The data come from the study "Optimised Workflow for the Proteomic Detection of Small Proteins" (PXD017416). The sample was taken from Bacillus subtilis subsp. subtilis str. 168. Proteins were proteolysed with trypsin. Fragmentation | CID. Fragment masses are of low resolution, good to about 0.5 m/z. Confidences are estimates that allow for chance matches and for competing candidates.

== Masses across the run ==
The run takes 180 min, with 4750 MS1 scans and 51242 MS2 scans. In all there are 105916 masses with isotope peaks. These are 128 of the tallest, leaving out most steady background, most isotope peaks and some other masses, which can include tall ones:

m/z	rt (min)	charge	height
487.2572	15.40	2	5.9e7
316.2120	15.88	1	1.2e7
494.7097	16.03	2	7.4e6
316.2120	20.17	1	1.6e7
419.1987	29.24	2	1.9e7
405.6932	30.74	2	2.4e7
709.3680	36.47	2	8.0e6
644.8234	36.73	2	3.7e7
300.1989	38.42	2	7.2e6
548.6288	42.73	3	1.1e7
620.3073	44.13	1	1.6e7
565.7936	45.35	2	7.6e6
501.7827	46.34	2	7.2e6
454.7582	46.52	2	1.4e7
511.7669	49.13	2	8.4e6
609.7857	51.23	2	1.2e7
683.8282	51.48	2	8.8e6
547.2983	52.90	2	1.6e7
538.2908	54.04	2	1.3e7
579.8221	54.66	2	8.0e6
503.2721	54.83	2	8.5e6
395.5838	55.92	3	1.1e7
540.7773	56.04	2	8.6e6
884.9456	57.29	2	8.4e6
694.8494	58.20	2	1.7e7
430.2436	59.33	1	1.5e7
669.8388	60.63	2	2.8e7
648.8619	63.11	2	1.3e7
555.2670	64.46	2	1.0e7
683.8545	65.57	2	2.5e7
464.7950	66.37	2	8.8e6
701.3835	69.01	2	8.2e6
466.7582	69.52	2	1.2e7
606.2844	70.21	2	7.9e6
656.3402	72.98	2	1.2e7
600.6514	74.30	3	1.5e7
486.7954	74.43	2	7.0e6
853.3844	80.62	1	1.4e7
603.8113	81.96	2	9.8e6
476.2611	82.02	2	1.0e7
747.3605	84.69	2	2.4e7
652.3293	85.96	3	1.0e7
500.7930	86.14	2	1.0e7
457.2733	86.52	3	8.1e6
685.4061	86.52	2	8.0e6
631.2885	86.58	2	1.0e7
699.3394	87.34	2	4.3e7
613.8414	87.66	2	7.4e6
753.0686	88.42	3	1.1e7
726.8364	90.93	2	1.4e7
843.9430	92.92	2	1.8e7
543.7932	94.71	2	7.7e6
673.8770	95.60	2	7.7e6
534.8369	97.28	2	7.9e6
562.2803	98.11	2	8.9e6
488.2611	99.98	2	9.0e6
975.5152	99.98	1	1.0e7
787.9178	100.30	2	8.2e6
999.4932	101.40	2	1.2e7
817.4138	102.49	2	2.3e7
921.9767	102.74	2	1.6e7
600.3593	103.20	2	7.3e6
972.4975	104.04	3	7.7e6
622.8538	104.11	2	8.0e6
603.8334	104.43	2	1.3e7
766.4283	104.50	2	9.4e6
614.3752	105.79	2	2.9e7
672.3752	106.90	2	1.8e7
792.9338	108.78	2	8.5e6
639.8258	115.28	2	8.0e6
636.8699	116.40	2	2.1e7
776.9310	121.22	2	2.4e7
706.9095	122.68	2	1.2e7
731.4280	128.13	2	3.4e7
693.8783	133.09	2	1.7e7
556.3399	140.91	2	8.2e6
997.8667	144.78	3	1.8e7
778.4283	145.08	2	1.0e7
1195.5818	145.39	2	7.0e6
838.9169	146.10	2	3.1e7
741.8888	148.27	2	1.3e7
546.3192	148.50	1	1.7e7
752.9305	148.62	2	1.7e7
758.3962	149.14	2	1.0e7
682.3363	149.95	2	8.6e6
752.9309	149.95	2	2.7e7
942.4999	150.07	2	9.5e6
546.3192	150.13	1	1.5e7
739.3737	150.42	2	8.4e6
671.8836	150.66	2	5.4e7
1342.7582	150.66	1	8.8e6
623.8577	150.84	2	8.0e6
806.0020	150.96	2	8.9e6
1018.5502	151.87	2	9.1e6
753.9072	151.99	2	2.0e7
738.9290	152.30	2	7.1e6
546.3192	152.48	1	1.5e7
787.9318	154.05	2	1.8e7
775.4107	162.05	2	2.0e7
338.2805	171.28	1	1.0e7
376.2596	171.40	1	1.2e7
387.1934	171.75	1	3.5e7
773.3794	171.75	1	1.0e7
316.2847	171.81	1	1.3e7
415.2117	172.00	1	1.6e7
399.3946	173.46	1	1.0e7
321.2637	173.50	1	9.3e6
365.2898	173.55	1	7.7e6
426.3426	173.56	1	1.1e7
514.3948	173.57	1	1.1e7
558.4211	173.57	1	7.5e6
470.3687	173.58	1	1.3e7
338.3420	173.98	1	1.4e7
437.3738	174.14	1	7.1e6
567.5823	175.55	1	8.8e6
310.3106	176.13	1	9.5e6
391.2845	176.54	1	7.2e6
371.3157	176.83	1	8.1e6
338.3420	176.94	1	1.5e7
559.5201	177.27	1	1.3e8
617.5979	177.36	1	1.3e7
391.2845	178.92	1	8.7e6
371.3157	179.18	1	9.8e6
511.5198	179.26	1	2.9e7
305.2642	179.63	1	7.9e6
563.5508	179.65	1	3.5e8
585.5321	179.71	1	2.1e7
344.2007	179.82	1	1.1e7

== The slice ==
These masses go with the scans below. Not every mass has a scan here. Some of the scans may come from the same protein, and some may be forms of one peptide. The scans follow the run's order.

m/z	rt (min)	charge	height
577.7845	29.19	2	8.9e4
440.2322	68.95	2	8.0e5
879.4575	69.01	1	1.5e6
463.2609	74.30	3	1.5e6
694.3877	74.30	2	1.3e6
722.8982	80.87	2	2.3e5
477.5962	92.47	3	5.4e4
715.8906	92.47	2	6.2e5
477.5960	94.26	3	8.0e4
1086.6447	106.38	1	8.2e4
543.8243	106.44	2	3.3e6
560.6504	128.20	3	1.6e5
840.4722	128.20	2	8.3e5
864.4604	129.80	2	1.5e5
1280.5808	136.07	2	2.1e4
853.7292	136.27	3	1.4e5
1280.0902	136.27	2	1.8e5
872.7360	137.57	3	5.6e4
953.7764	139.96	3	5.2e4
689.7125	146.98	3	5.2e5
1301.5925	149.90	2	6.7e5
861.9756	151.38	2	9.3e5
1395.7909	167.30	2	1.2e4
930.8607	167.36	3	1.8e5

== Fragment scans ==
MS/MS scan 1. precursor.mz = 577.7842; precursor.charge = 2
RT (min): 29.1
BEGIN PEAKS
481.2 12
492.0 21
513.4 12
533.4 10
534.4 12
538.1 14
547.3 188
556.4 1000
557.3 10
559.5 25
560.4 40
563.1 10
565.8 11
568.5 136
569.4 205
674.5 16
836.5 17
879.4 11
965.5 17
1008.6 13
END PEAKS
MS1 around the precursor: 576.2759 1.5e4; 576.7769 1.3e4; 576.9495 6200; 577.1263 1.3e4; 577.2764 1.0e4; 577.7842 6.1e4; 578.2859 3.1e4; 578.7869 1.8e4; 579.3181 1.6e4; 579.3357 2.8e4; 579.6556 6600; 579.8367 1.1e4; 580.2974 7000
Suggested sequence: SFMDRAK[Carbamyl]EK
P(correct): 0.65
Other possibilities: SFMDRAKEK[Carbamyl], probability 0.05; something else, probability 0.30
Localization is not certain.
From: Phosphoglycerate kinase (pgk, P40924), if the peptide is right
Peak assignments (first sequence): p-H2O++ at 568.5

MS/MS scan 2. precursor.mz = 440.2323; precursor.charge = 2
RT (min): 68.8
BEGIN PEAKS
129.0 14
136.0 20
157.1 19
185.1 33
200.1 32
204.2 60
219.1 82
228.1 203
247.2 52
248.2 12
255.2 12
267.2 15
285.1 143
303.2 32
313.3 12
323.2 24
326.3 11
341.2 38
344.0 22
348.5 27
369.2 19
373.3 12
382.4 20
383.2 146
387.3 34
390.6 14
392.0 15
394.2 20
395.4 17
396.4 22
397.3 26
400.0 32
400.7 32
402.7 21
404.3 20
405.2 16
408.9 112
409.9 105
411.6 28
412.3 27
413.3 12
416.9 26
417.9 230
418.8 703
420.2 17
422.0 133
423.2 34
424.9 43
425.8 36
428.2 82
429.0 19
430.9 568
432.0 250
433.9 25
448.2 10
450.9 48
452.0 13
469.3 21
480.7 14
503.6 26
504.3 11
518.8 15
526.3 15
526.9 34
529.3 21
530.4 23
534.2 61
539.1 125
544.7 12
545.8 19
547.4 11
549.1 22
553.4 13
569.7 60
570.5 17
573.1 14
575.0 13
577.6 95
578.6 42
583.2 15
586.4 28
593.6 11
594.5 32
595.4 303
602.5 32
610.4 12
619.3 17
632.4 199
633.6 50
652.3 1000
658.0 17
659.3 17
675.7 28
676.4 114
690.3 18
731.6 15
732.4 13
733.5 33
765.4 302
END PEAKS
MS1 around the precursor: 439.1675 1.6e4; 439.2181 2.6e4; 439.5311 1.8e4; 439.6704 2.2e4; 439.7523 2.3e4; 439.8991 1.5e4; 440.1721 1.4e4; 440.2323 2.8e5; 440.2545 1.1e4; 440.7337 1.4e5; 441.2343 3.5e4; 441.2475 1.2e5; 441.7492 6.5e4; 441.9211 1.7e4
Suggested sequence: [Carbamyl]-ALGYEVGK
P(correct): 0.85
Other possibilities: something else, probability 0.15
From: Phosphoglycerate kinase (pgk, P40924)
Peak assignments: a2 at 200.1, y2 at 204.2, b2 at 228.1, b3 at 285.1, y3 at 303.2, y7++ at 383.2, p-H2O++ at 430.9, y5 at 595.4, y6 at 652.3, b6 at 676.4, b7 at 733.5, y7 at 765.4

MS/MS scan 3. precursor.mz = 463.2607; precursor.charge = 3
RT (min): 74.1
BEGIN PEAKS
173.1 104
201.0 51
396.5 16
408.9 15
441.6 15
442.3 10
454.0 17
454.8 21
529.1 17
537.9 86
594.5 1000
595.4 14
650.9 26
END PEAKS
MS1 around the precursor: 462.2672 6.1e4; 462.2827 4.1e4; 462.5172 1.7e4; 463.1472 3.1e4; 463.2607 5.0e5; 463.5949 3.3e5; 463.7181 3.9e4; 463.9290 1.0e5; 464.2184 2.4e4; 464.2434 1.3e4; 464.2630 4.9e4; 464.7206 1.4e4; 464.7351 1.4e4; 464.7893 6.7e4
Suggested sequence: SLLEEDKIELAK
P(correct): 0.90
From: Phosphoglycerate kinase (pgk, P40924)
Peak assignments: a2 at 173.1, y9++ at 537.9, y10++ at 594.5, y11++ at 650.9

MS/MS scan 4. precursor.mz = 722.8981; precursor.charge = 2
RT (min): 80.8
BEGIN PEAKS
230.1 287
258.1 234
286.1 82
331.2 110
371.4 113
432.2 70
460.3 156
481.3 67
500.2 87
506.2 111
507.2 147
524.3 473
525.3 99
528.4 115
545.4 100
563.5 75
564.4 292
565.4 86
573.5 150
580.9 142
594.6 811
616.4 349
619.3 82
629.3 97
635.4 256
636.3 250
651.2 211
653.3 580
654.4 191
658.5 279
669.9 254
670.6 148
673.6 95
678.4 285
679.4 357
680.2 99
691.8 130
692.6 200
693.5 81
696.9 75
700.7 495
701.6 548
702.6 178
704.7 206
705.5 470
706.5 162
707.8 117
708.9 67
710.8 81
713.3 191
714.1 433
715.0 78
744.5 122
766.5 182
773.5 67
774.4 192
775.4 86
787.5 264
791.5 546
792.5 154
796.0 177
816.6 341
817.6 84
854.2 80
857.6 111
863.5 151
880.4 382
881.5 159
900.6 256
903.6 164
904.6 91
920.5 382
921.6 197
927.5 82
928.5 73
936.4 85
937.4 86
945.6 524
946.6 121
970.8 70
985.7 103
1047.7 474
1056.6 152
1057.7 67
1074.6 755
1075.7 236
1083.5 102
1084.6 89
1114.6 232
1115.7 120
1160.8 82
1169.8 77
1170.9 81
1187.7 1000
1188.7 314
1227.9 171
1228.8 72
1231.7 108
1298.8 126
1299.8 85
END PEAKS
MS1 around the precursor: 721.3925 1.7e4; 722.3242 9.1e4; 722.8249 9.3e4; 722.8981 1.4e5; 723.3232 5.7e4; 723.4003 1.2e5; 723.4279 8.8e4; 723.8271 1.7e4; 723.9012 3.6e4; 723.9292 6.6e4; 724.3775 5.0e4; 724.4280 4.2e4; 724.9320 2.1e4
Suggested sequence: [Carbamidomethyl]-SLLEEDKIELAK
P(correct): 0.45
Other possibilities: something else, probability 0.55
From: Phosphoglycerate kinase (pgk, P40924), if the peptide is right
Peak assignments: a2 at 230.1, b2 at 258.1, y3 at 331.2, b3 at 371.4, y4 at 460.3, b4 at 500.2, y5 at 573.5, y10++ at 594.6, b5 at 629.3, y6 at 701.6, y6 isotope at 702.6, p-H2O++ at 714.1, b6 at 744.5, y7 at 816.6, y7 isotope at 817.6, y8 at 945.6, y8 isotope at 946.6, b8 at 985.7, y9-H2O at 1056.6, y9 at 1074.6, y9 isotope at 1075.7, b9 at 1114.6, b9 isotope at 1115.7, y10-H2O at 1169.8, y10 at 1187.7, y10 isotope at 1188.7, b11 at 1298.8, b11 isotope at 1299.8

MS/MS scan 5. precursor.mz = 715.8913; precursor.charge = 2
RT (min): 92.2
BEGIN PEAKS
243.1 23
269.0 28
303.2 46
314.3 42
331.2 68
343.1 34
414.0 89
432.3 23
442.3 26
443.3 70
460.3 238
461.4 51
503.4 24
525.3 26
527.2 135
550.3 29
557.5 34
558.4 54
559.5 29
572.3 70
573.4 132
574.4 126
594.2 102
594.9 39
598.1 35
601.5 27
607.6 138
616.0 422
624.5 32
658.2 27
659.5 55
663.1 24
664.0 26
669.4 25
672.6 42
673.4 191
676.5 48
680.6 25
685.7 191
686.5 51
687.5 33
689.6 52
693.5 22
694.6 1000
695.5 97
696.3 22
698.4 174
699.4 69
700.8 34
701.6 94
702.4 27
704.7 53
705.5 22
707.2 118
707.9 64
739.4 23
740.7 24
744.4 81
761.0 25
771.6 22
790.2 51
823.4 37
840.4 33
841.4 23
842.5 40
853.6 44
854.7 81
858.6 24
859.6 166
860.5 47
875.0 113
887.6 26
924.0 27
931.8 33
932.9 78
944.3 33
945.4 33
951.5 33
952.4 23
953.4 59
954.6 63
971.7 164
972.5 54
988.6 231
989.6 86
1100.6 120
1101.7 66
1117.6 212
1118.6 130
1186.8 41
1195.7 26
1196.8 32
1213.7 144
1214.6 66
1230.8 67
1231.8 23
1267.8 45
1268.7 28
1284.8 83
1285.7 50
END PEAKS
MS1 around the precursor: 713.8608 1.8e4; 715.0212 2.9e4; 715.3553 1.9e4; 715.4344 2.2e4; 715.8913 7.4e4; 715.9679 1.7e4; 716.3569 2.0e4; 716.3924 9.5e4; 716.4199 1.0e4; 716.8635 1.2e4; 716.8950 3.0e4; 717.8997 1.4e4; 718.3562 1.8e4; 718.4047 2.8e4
Suggested sequence: SLLEEDK[Carbamyl]IELAK
P(correct): 0.90
From: Phosphoglycerate kinase (pgk, P40924)
Peak assignments: y3 at 331.2, y4-H2O at 442.3, y4 at 460.3, y4 isotope at 461.4, b5 at 572.3, y5 at 573.4, y10++ at 616.0, b6-H2O at 669.4, p-H2O++ at 707.2, y7-NH3 at 842.5, b7 at 858.6, y7 at 859.6, y7 isotope at 860.5, b8-NH3 at 954.6, b8 at 971.7, b8 isotope at 972.5, y8 at 988.6, y8 isotope at 989.6, b9 at 1100.6, b9 isotope at 1101.7, y9 at 1117.6, y9 isotope at 1118.6, b10-H2O at 1195.7, b10-NH3 at 1196.8, b10 at 1213.7, b10 isotope at 1214.6, y10 at 1230.8, y10 isotope at 1231.8, b11-NH3 at 1267.8, b11-NH3 isotope at 1268.7, b11 at 1284.8, b11 isotope at 1285.7

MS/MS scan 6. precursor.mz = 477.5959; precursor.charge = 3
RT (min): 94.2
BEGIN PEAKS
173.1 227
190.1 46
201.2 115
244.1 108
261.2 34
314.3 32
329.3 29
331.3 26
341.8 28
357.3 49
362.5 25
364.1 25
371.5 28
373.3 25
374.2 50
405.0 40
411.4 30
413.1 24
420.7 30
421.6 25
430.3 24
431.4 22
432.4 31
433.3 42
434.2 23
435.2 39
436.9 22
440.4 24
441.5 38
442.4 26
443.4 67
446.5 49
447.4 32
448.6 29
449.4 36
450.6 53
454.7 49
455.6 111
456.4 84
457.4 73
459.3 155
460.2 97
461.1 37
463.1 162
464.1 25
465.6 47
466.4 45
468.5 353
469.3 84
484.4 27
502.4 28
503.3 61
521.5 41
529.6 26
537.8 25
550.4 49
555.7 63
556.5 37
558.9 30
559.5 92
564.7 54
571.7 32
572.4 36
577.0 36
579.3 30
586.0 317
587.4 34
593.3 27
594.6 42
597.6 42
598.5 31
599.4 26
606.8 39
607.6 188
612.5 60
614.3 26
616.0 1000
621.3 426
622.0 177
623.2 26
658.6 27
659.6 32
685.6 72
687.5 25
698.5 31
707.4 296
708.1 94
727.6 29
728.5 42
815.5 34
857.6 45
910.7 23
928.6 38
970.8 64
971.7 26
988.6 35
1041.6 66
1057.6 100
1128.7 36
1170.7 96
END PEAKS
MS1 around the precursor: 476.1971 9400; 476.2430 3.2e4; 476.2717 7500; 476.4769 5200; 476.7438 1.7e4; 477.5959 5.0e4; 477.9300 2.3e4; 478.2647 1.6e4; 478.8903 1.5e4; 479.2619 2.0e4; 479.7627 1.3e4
Suggested sequence: no confident match

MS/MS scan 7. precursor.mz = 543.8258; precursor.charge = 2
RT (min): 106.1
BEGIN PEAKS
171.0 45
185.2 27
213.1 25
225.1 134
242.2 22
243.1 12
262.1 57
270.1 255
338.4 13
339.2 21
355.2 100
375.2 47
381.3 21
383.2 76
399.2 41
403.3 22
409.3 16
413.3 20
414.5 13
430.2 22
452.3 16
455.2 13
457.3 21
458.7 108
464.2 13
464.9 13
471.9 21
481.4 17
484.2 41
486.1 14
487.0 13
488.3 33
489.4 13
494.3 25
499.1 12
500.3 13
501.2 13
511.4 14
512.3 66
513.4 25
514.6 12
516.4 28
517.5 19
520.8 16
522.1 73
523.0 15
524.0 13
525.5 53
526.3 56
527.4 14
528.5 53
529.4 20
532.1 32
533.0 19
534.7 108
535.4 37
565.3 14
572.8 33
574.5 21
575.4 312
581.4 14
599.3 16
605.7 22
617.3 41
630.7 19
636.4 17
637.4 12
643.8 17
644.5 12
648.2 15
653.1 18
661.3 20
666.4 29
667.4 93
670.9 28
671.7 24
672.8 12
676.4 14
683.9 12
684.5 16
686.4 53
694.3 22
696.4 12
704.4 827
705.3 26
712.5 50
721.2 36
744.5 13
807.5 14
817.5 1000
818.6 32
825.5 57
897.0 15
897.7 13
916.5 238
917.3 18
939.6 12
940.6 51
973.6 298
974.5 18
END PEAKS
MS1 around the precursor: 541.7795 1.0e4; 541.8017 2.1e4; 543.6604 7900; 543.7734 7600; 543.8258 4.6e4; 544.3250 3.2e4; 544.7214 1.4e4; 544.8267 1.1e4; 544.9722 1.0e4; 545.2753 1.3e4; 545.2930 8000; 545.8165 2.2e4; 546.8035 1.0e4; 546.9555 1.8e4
Suggested sequence: IGVIESLLDK
P(correct): 0.99
From: Phosphoglycerate kinase (pgk, P40924)
Peak assignments: b2 at 171.0, a3 at 242.2, y2 at 262.1, b3 at 270.1, a4 at 355.2, y3 at 375.2, b4 at 383.2, y8++ at 458.7, y4 at 488.3, y4 isotope at 489.4, b5-H2O at 494.3, b5 at 512.3, b5 isotope at 513.4, p-H2O++ at 534.7, y5 at 575.4, y6-H2O at 686.4, y6 at 704.4, y6 isotope at 705.3, b7 at 712.5, y7 at 817.5, y7 isotope at 818.6, b8 at 825.5, y8 at 916.5, y8 isotope at 917.3, b9 at 940.6, y9 at 973.6, y9 isotope at 974.5

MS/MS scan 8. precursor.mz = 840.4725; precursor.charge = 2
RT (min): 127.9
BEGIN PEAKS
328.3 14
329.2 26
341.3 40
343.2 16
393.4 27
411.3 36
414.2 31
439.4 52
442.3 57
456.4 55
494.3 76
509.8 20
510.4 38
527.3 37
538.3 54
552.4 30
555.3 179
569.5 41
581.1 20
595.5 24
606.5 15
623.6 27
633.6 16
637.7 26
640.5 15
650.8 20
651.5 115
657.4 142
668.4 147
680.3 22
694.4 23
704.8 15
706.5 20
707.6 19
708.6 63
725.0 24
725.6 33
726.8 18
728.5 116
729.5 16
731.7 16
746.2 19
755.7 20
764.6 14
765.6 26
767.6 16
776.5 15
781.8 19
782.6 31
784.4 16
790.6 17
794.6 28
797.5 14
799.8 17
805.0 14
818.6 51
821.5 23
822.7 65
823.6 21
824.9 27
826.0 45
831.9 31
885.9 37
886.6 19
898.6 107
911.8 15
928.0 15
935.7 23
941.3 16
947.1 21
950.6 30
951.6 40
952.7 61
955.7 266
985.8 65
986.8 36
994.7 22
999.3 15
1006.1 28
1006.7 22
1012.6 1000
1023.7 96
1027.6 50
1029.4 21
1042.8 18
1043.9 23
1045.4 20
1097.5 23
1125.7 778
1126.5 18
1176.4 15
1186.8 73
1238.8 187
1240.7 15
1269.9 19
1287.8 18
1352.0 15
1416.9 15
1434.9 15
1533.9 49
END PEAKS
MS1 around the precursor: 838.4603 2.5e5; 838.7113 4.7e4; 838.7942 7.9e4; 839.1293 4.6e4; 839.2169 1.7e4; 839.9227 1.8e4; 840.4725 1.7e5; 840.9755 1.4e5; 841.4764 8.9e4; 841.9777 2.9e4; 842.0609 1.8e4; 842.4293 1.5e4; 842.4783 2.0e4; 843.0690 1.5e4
Suggested sequence: VDNLIIGGGLAYTFVK
P(correct): 0.99
From: Phosphoglycerate kinase (pgk, P40924)
Peak assignments: b3 at 329.2, y3 at 393.4, b4 at 442.3, y4 at 494.3, a5 at 527.3, b5-NH3 at 538.3, b5 at 555.3, b6-NH3 at 651.5, y5 at 657.4, b6 at 668.4, b7-NH3 at 708.6, b7 at 725.6, y6 at 728.5, y6 isotope at 729.5, b8-NH3 at 765.6, b9-H2O at 821.5, y8 at 898.6, b10 at 952.7, y9 at 955.7, y10-H2O at 994.7, y10 at 1012.6, b11 at 1023.7, y11 at 1125.7, b12 at 1186.8, y12 at 1238.8, b15 at 1533.9

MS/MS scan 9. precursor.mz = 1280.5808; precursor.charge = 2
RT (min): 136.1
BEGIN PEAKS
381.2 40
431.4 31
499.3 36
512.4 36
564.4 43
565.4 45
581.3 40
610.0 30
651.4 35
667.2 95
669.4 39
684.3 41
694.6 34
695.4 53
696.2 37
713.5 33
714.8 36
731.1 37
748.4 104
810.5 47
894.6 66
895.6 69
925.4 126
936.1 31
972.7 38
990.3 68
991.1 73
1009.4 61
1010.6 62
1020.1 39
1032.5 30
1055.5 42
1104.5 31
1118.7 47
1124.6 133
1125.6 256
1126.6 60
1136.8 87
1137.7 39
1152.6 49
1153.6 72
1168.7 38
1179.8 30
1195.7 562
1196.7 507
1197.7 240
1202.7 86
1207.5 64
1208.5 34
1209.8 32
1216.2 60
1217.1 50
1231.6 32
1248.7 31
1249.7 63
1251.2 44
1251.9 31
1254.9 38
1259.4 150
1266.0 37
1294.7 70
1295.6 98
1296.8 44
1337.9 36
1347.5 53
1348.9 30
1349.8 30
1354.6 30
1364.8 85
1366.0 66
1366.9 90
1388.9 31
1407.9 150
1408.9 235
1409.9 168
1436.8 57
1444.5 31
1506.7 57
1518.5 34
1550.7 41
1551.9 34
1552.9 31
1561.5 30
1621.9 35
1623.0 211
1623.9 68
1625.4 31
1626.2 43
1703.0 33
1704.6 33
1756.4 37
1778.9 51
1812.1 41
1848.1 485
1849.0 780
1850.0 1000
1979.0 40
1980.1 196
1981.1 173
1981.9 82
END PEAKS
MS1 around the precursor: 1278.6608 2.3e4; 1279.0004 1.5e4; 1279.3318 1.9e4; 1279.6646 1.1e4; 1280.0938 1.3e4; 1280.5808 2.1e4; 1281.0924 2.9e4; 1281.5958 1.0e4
Suggested sequence: GVN[Deamidated]FYMPEDVLVADDFSNDANVK
P(correct): 0.70
Other possibilities: GVNFYMPEDVLVADDFSN[Deamidated]DANVK, probability 0.10; something else, probability 0.20
Localization is not certain.
From: Phosphoglycerate kinase (pgk, P40924), if the peptide is right
Peak assignments (first sequence): y4 at 431.4, b5-H2O at 564.4, b5-NH3 at 565.4, b6-H2O at 695.4, b6 at 713.5, b7 at 810.5, y8 at 894.6, y18++ at 990.3, y9 at 1009.4, y10 at 1124.6, a10 at 1125.6, b10 at 1153.6, y11 at 1195.7, y11 isotope at 1196.7, y21++ at 1202.7, b11-H2O at 1248.7, b11-NH3 at 1249.7, y12 at 1294.7, b12-NH3 at 1348.9, b12-NH3 isotope at 1349.8, y13 at 1407.9, a13 at 1408.9, b13 at 1436.8, y15 at 1621.9, y17 at 1848.1, y18 at 1979.0

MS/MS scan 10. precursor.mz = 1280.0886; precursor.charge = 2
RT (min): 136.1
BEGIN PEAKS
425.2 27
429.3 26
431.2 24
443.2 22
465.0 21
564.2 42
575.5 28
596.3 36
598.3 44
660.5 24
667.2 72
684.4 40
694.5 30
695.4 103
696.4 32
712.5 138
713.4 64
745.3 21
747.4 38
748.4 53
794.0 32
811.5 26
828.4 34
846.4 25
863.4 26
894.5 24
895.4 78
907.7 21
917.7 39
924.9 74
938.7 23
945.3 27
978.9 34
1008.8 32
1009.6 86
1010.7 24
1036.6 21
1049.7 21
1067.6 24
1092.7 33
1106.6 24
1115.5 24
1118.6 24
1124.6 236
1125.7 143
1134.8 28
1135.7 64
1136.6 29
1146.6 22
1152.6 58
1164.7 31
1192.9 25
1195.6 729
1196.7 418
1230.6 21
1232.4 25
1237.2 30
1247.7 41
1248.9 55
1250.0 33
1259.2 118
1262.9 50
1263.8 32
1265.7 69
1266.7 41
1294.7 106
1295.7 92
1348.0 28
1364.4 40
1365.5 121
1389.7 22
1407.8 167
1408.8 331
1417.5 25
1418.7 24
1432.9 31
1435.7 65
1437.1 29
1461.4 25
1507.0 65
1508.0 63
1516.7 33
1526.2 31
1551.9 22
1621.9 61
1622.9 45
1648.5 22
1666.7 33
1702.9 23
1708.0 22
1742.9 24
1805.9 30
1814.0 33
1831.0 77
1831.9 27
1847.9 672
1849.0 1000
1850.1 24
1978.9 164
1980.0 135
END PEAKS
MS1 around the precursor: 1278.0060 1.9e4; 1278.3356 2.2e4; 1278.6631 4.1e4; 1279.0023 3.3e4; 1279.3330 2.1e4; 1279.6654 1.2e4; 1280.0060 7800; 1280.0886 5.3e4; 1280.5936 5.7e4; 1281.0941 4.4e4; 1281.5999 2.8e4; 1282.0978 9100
Suggested sequence: GVNFYMPEDVLVADDFSNDANVK
P(correct): 0.99
From: Phosphoglycerate kinase (pgk, P40924)
Peak assignments: y11++ at 598.3, y6 at 660.5, a6 at 684.4, b6-H2O at 694.5, b6-NH3 at 695.4, b6-NH3 isotope at 696.4, b6 at 712.5, b6 isotope at 713.4, y7 at 747.4, y15++ at 811.5, y8 at 894.5, y9 at 1009.6, y9 isotope at 1010.7, b9-NH3 at 1036.6, y10-H2O at 1106.6, y10 at 1124.6, y10 isotope at 1125.7, b10 at 1152.6, y11 at 1195.6, y11 isotope at 1196.7, b11-H2O at 1247.7, b11 at 1265.7, b11 isotope at 1266.7, y12 at 1294.7, y12 isotope at 1295.7, y13-H2O at 1389.7, y13 at 1407.8, b13 at 1435.7, y15 at 1621.9, y15 isotope at 1622.9, y17-NH3 at 1831.0, y17-NH3 isotope at 1831.9, y17 at 1847.9, y18 at 1978.9, y18 isotope at 1980.0

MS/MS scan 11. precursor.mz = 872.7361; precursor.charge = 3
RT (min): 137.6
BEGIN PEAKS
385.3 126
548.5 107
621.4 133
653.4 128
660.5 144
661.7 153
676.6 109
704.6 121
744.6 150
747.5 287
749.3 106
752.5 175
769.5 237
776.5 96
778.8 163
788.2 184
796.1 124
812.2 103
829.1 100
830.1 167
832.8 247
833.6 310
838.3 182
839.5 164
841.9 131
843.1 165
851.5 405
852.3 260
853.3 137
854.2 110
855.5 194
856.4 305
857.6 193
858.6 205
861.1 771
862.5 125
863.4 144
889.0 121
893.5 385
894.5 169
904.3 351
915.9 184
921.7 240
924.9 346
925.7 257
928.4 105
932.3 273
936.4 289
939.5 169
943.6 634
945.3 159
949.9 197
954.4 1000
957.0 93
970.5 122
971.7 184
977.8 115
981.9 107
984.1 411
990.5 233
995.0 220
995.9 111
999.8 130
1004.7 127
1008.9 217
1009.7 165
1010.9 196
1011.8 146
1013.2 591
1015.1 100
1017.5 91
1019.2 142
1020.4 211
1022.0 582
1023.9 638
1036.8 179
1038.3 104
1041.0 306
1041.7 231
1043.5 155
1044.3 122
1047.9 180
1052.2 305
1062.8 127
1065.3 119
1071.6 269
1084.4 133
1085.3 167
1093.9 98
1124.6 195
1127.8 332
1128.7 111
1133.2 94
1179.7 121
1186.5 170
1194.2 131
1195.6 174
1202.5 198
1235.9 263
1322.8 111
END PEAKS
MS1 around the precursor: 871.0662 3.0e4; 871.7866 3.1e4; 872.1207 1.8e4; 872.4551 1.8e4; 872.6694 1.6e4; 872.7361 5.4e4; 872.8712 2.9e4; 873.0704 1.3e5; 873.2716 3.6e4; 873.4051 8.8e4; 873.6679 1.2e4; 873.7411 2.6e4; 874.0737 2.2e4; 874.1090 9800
Suggested sequence: [Carbamidomethyl]-GVNFYMPEDVLVADDFSNDANVK
P(correct): 0.40
Other possibilities: something else, probability 0.60
From: Phosphoglycerate kinase (pgk, P40924), if the peptide is right
Peak assignments: y6 at 660.5, y13++ at 704.6, y17++ at 924.9, y19++ at 1071.6, y10 at 1124.6, y11 at 1195.6

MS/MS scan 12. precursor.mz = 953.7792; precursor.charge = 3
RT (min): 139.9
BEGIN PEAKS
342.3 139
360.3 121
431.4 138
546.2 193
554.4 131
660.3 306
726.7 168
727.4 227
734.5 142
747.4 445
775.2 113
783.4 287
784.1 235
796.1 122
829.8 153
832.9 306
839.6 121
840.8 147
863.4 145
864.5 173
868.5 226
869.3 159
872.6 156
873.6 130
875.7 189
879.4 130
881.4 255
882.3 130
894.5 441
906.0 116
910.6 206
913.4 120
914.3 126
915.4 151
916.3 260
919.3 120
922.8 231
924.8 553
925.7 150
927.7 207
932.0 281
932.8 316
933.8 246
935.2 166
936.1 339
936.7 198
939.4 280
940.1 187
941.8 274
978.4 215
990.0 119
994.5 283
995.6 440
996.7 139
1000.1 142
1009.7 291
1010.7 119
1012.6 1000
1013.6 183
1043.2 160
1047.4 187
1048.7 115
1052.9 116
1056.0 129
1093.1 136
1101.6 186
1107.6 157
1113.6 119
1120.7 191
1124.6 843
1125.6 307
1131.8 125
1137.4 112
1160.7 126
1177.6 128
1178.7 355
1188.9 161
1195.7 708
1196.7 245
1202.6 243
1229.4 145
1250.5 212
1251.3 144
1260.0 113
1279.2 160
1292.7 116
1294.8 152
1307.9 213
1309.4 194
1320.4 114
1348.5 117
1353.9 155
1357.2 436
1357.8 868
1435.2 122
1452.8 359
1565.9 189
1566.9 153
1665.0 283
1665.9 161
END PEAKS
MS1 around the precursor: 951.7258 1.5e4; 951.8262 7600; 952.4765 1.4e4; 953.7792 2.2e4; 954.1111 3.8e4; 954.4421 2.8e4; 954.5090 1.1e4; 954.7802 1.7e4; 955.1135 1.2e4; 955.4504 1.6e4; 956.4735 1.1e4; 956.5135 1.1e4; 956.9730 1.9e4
Suggested sequence: EK[Carbamyl]GVNFYMPEDVLVADDFSNDANVK
P(correct): 0.40
Other possibilities: [Carbamyl]-EKGVNFYMPEDVLVADDFSNDANVK, probability 0.20; something else, probability 0.40
Localization is not certain.
From: Phosphoglycerate kinase (pgk, P40924), if the peptide is right
Peak assignments (first sequence): y3 at 360.3, y4 at 431.4, y5 at 546.2, b5-NH3 at 554.4, y6 at 660.3, y7 at 747.4, b14++ at 832.9, b7-H2O at 863.4, b15++ at 868.5, b7 at 881.4, b7 isotope at 882.3, y8 at 894.5, y17++ at 924.8, y18++ at 990.0, b8-NH3 at 995.6, b8-NH3 isotope at 996.7, y9 at 1009.7, y9 isotope at 1010.7, b8 at 1012.6, b8 isotope at 1013.6, y10-NH3 at 1107.6, y10 at 1124.6, y10 isotope at 1125.6, y11-H2O at 1177.6, y11 at 1195.7, y11 isotope at 1196.7, y12 at 1294.8, b23++ at 1307.9, b24++ at 1357.2, b12 at 1452.8, b13 at 1565.9, b13 isotope at 1566.9, b14 at 1665.0, b14 isotope at 1665.9

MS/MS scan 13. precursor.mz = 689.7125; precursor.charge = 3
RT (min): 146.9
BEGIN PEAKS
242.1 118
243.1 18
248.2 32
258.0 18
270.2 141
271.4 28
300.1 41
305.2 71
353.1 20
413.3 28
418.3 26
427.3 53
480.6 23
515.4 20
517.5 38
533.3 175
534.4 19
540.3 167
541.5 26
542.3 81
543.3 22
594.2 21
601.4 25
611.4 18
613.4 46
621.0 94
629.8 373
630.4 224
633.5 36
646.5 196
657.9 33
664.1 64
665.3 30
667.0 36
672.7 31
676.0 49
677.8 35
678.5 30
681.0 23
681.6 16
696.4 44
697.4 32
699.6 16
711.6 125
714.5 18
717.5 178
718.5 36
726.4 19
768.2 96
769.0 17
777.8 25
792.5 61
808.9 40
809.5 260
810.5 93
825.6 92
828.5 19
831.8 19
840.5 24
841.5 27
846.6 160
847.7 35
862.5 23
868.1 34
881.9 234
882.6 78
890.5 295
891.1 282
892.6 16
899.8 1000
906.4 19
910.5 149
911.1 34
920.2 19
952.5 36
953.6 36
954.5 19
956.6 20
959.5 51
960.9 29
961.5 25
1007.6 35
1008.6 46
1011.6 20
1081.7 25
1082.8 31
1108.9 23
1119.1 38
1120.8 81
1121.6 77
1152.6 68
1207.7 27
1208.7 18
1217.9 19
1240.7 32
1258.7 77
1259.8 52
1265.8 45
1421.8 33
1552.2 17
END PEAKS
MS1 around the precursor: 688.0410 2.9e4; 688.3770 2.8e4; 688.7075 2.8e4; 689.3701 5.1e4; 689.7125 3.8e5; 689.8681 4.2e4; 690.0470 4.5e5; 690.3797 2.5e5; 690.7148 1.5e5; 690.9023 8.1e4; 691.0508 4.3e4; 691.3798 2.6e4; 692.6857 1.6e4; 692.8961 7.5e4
Suggested sequence: [Carbamidomethyl]-IVPISEIPSDLEAIDIGTK
P(correct): 0.65
Other possibilities: something else, probability 0.35
From: Phosphoglycerate kinase (pgk, P40924), if the peptide is right
Peak assignments: a2 at 242.1, y2 at 248.2, b2 at 270.2, y3 at 305.2, y4 at 418.3, y5 at 533.3, y5 isotope at 534.4, y12-H2O++ at 621.0, y12++ at 629.8, y6 at 646.5, b12++ at 676.0, b6 at 696.4, b13++ at 711.6, y7 at 717.5, y7 isotope at 718.5, b14++ at 768.2, b7 at 809.5, b7 isotope at 810.5, b15++ at 825.6, y8 at 846.6, y8 isotope at 847.7, b16++ at 881.9, y17-H2O++ at 890.5, y17++ at 899.8, b17++ at 910.5, y12-H2O at 1240.7, y12 at 1258.7, y12 isotope at 1259.8, b13 at 1421.8

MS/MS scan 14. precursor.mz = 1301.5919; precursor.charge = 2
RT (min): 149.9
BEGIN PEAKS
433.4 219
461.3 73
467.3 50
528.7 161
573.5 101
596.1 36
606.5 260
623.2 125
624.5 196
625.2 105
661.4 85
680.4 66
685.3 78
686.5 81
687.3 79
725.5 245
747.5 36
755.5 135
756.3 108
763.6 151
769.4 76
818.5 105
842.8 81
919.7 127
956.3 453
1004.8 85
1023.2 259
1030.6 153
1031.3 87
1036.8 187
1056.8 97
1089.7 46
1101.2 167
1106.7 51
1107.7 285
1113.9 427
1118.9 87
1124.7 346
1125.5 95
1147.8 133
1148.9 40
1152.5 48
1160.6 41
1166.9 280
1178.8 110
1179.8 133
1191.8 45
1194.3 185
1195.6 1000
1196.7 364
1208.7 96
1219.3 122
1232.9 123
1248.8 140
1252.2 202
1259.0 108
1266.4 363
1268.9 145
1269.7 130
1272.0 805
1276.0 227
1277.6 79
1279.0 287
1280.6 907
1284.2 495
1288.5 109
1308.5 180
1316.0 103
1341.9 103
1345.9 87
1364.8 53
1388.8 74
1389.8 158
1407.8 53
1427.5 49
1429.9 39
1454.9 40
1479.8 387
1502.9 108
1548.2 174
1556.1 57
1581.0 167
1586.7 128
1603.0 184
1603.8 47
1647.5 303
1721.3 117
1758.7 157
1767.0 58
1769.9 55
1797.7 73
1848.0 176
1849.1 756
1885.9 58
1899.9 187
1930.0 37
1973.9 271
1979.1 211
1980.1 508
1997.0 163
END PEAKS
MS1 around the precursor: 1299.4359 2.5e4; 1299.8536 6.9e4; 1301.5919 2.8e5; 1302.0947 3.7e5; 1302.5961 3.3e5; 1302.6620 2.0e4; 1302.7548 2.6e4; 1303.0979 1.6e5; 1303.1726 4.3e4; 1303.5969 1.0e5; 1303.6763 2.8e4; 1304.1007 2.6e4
Suggested sequence: unidentified

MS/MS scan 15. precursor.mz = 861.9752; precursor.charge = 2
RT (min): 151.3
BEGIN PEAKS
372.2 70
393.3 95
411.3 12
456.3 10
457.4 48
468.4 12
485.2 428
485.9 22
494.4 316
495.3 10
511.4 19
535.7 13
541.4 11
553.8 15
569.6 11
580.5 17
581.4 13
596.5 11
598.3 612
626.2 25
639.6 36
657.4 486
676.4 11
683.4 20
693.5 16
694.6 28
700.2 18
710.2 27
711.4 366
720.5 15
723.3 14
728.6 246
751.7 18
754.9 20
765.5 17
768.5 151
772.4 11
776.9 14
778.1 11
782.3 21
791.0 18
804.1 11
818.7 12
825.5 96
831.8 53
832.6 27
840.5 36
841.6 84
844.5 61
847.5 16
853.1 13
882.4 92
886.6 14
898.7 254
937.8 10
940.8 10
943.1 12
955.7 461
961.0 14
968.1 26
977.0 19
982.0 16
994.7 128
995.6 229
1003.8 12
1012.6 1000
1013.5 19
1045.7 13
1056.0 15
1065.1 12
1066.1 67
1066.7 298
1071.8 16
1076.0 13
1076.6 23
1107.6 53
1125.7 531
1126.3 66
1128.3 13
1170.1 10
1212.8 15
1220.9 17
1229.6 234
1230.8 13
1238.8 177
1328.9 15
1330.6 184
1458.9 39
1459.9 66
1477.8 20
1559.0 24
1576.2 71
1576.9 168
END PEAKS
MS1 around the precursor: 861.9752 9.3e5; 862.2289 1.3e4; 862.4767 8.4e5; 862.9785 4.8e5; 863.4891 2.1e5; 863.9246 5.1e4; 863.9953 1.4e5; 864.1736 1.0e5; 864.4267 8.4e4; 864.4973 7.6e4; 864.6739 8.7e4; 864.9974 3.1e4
Compared with scan 8, this peptide measures about 43.01 Da heavier. Recurring here: that scan's y4, y5, y6, y8, y9, y10, y11 and y12. Moved by the same mass: that scan's b3 to 372.2, b4 to 485.2, b5 to 598.3, b6 to 711.4, b7 to 768.5.
Suggested sequence: [Carbamyl]-VDNLIIGGGLAYTFVK
P(correct): 0.90
From: Phosphoglycerate kinase (pgk, P40924)
Peak assignments: b3 at 372.2, y3 at 393.3, a4 at 457.4, b4 at 485.2, y4 at 494.4, y4 isotope at 495.3, b5 at 598.3, y5-H2O at 639.6, y5 at 657.4, b6-NH3 at 694.6, b6 at 711.4, y6 at 728.6, b7 at 768.5, b8 at 825.5, y7 at 841.6, b9 at 882.4, y8 at 898.7, y9 at 955.7, b10 at 995.6, y10 at 1012.6, y10 isotope at 1013.5, b11 at 1066.7, y11-H2O at 1107.6, y11 at 1125.7, b12 at 1229.6, b12 isotope at 1230.8, y12 at 1238.8, b13 at 1330.6, b14-H2O at 1459.9, b15-H2O at 1559.0, b15 at 1576.9

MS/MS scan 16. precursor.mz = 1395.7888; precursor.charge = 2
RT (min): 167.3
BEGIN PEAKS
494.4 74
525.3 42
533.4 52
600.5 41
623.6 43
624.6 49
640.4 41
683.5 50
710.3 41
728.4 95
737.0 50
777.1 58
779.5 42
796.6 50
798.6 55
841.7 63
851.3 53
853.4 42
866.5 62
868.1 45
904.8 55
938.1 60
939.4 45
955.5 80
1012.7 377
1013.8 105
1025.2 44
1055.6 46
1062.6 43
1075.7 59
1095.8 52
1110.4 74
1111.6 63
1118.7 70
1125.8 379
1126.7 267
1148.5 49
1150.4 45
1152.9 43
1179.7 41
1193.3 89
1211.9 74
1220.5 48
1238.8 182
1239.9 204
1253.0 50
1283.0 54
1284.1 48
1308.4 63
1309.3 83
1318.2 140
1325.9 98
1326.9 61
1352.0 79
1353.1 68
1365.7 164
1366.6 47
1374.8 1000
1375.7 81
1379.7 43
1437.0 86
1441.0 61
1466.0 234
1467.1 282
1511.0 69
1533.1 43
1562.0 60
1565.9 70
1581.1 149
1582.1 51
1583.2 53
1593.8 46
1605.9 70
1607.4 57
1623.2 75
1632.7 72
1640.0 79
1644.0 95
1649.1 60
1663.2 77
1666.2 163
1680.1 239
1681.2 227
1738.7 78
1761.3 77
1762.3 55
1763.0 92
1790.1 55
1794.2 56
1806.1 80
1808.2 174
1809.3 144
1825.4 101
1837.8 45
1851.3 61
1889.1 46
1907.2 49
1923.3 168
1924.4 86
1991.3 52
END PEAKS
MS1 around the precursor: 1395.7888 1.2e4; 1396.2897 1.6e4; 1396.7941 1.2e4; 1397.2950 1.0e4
Compared with scan 15, the neutral mass is about 1067.63 Da heavier. Shared peaks include that scan's y4, y6, y7, y10, y11 and y12. Moved by the same mass: scan 15's b5 to 1666.2 (b15 here).
Suggested sequence: [Carbamyl]-IGVIESLLDKVDNLIIGGGLAYTFVK
P(correct): 0.85
Other possibilities: something else, probability 0.15
From: Phosphoglycerate kinase (pgk, P40924)
Peak assignments: y4 at 494.4, b6-H2O at 624.6, y5-NH3 at 640.4, y6 at 728.4, y7 at 841.7, y17++ at 904.8, y10 at 1012.7, y10 isotope at 1013.8, y11 at 1125.8, y11 isotope at 1126.7, y12 at 1238.8, y23++ at 1239.9, y25++ at 1318.2, b12 at 1325.9, b12 isotope at 1326.9, y13 at 1352.0, y13 isotope at 1353.1, y14 at 1466.0, y15 at 1581.1, y15 isotope at 1582.1, b15-NH3 at 1649.1, b15 at 1666.2, y16 at 1680.1, y16 isotope at 1681.2, b16-H2O at 1761.3, y17-H2O at 1790.1, y17 at 1808.2, y17 isotope at 1809.3, y18 at 1923.3, y18 isotope at 1924.4

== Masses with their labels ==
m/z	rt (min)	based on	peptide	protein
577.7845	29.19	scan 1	SFMDRAK[Carbamyl]EK (uncertain)	pgk, if the peptide is right
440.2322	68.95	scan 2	[Carbamyl]-ALGYEVGK	pgk
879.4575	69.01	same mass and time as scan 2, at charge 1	[Carbamyl]-ALGYEVGK	pgk
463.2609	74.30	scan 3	SLLEEDKIELAK	pgk
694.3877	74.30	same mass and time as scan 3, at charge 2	SLLEEDKIELAK	pgk
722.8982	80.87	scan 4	[Carbamidomethyl]-SLLEEDKIELAK (only a guess)	pgk, if the peptide is right
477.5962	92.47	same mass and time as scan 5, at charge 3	SLLEEDK[Carbamyl]IELAK	pgk
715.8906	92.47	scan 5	SLLEEDK[Carbamyl]IELAK	pgk
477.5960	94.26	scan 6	unassigned	-
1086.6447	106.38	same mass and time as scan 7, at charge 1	IGVIESLLDK	pgk
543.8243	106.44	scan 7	IGVIESLLDK	pgk
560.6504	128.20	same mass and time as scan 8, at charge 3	VDNLIIGGGLAYTFVK	pgk
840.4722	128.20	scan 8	VDNLIIGGGLAYTFVK	pgk
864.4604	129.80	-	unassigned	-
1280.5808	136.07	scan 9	GVN[Deamidated]FYMPEDVLVADDFSNDANVK (uncertain)	pgk, if the peptide is right
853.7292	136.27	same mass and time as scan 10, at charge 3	GVNFYMPEDVLVADDFSNDANVK	pgk
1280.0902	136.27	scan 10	GVNFYMPEDVLVADDFSNDANVK	pgk
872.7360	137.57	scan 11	[Carbamidomethyl]-GVNFYMPEDVLVADDFSNDANVK (only a guess)	pgk, if the peptide is right
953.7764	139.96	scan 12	EK[Carbamyl]GVNFYMPEDVLVADDFSNDANVK (only a guess)	pgk, if the peptide is right
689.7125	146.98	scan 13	[Carbamidomethyl]-IVPISEIPSDLEAIDIGTK (uncertain)	pgk, if the peptide is right
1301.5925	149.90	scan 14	unassigned	-
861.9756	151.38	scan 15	[Carbamyl]-VDNLIIGGGLAYTFVK	pgk
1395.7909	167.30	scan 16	[Carbamyl]-IGVIESLLDKVDNLIIGGGLAYTFVK	pgk
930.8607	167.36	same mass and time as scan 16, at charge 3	[Carbamyl]-IGVIESLLDKVDNLIIGGGLAYTFVK	pgk

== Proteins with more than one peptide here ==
- Scans 2, 3, 5, 7, 8, 10, 15 and 16: 6 peptides of Phosphoglycerate kinase (pgk, P40924). These scans cover residues 202-247 and 257-279 of its 394 residues. Scans 1, 4, 9, 11, 12 and 13 may belong here too.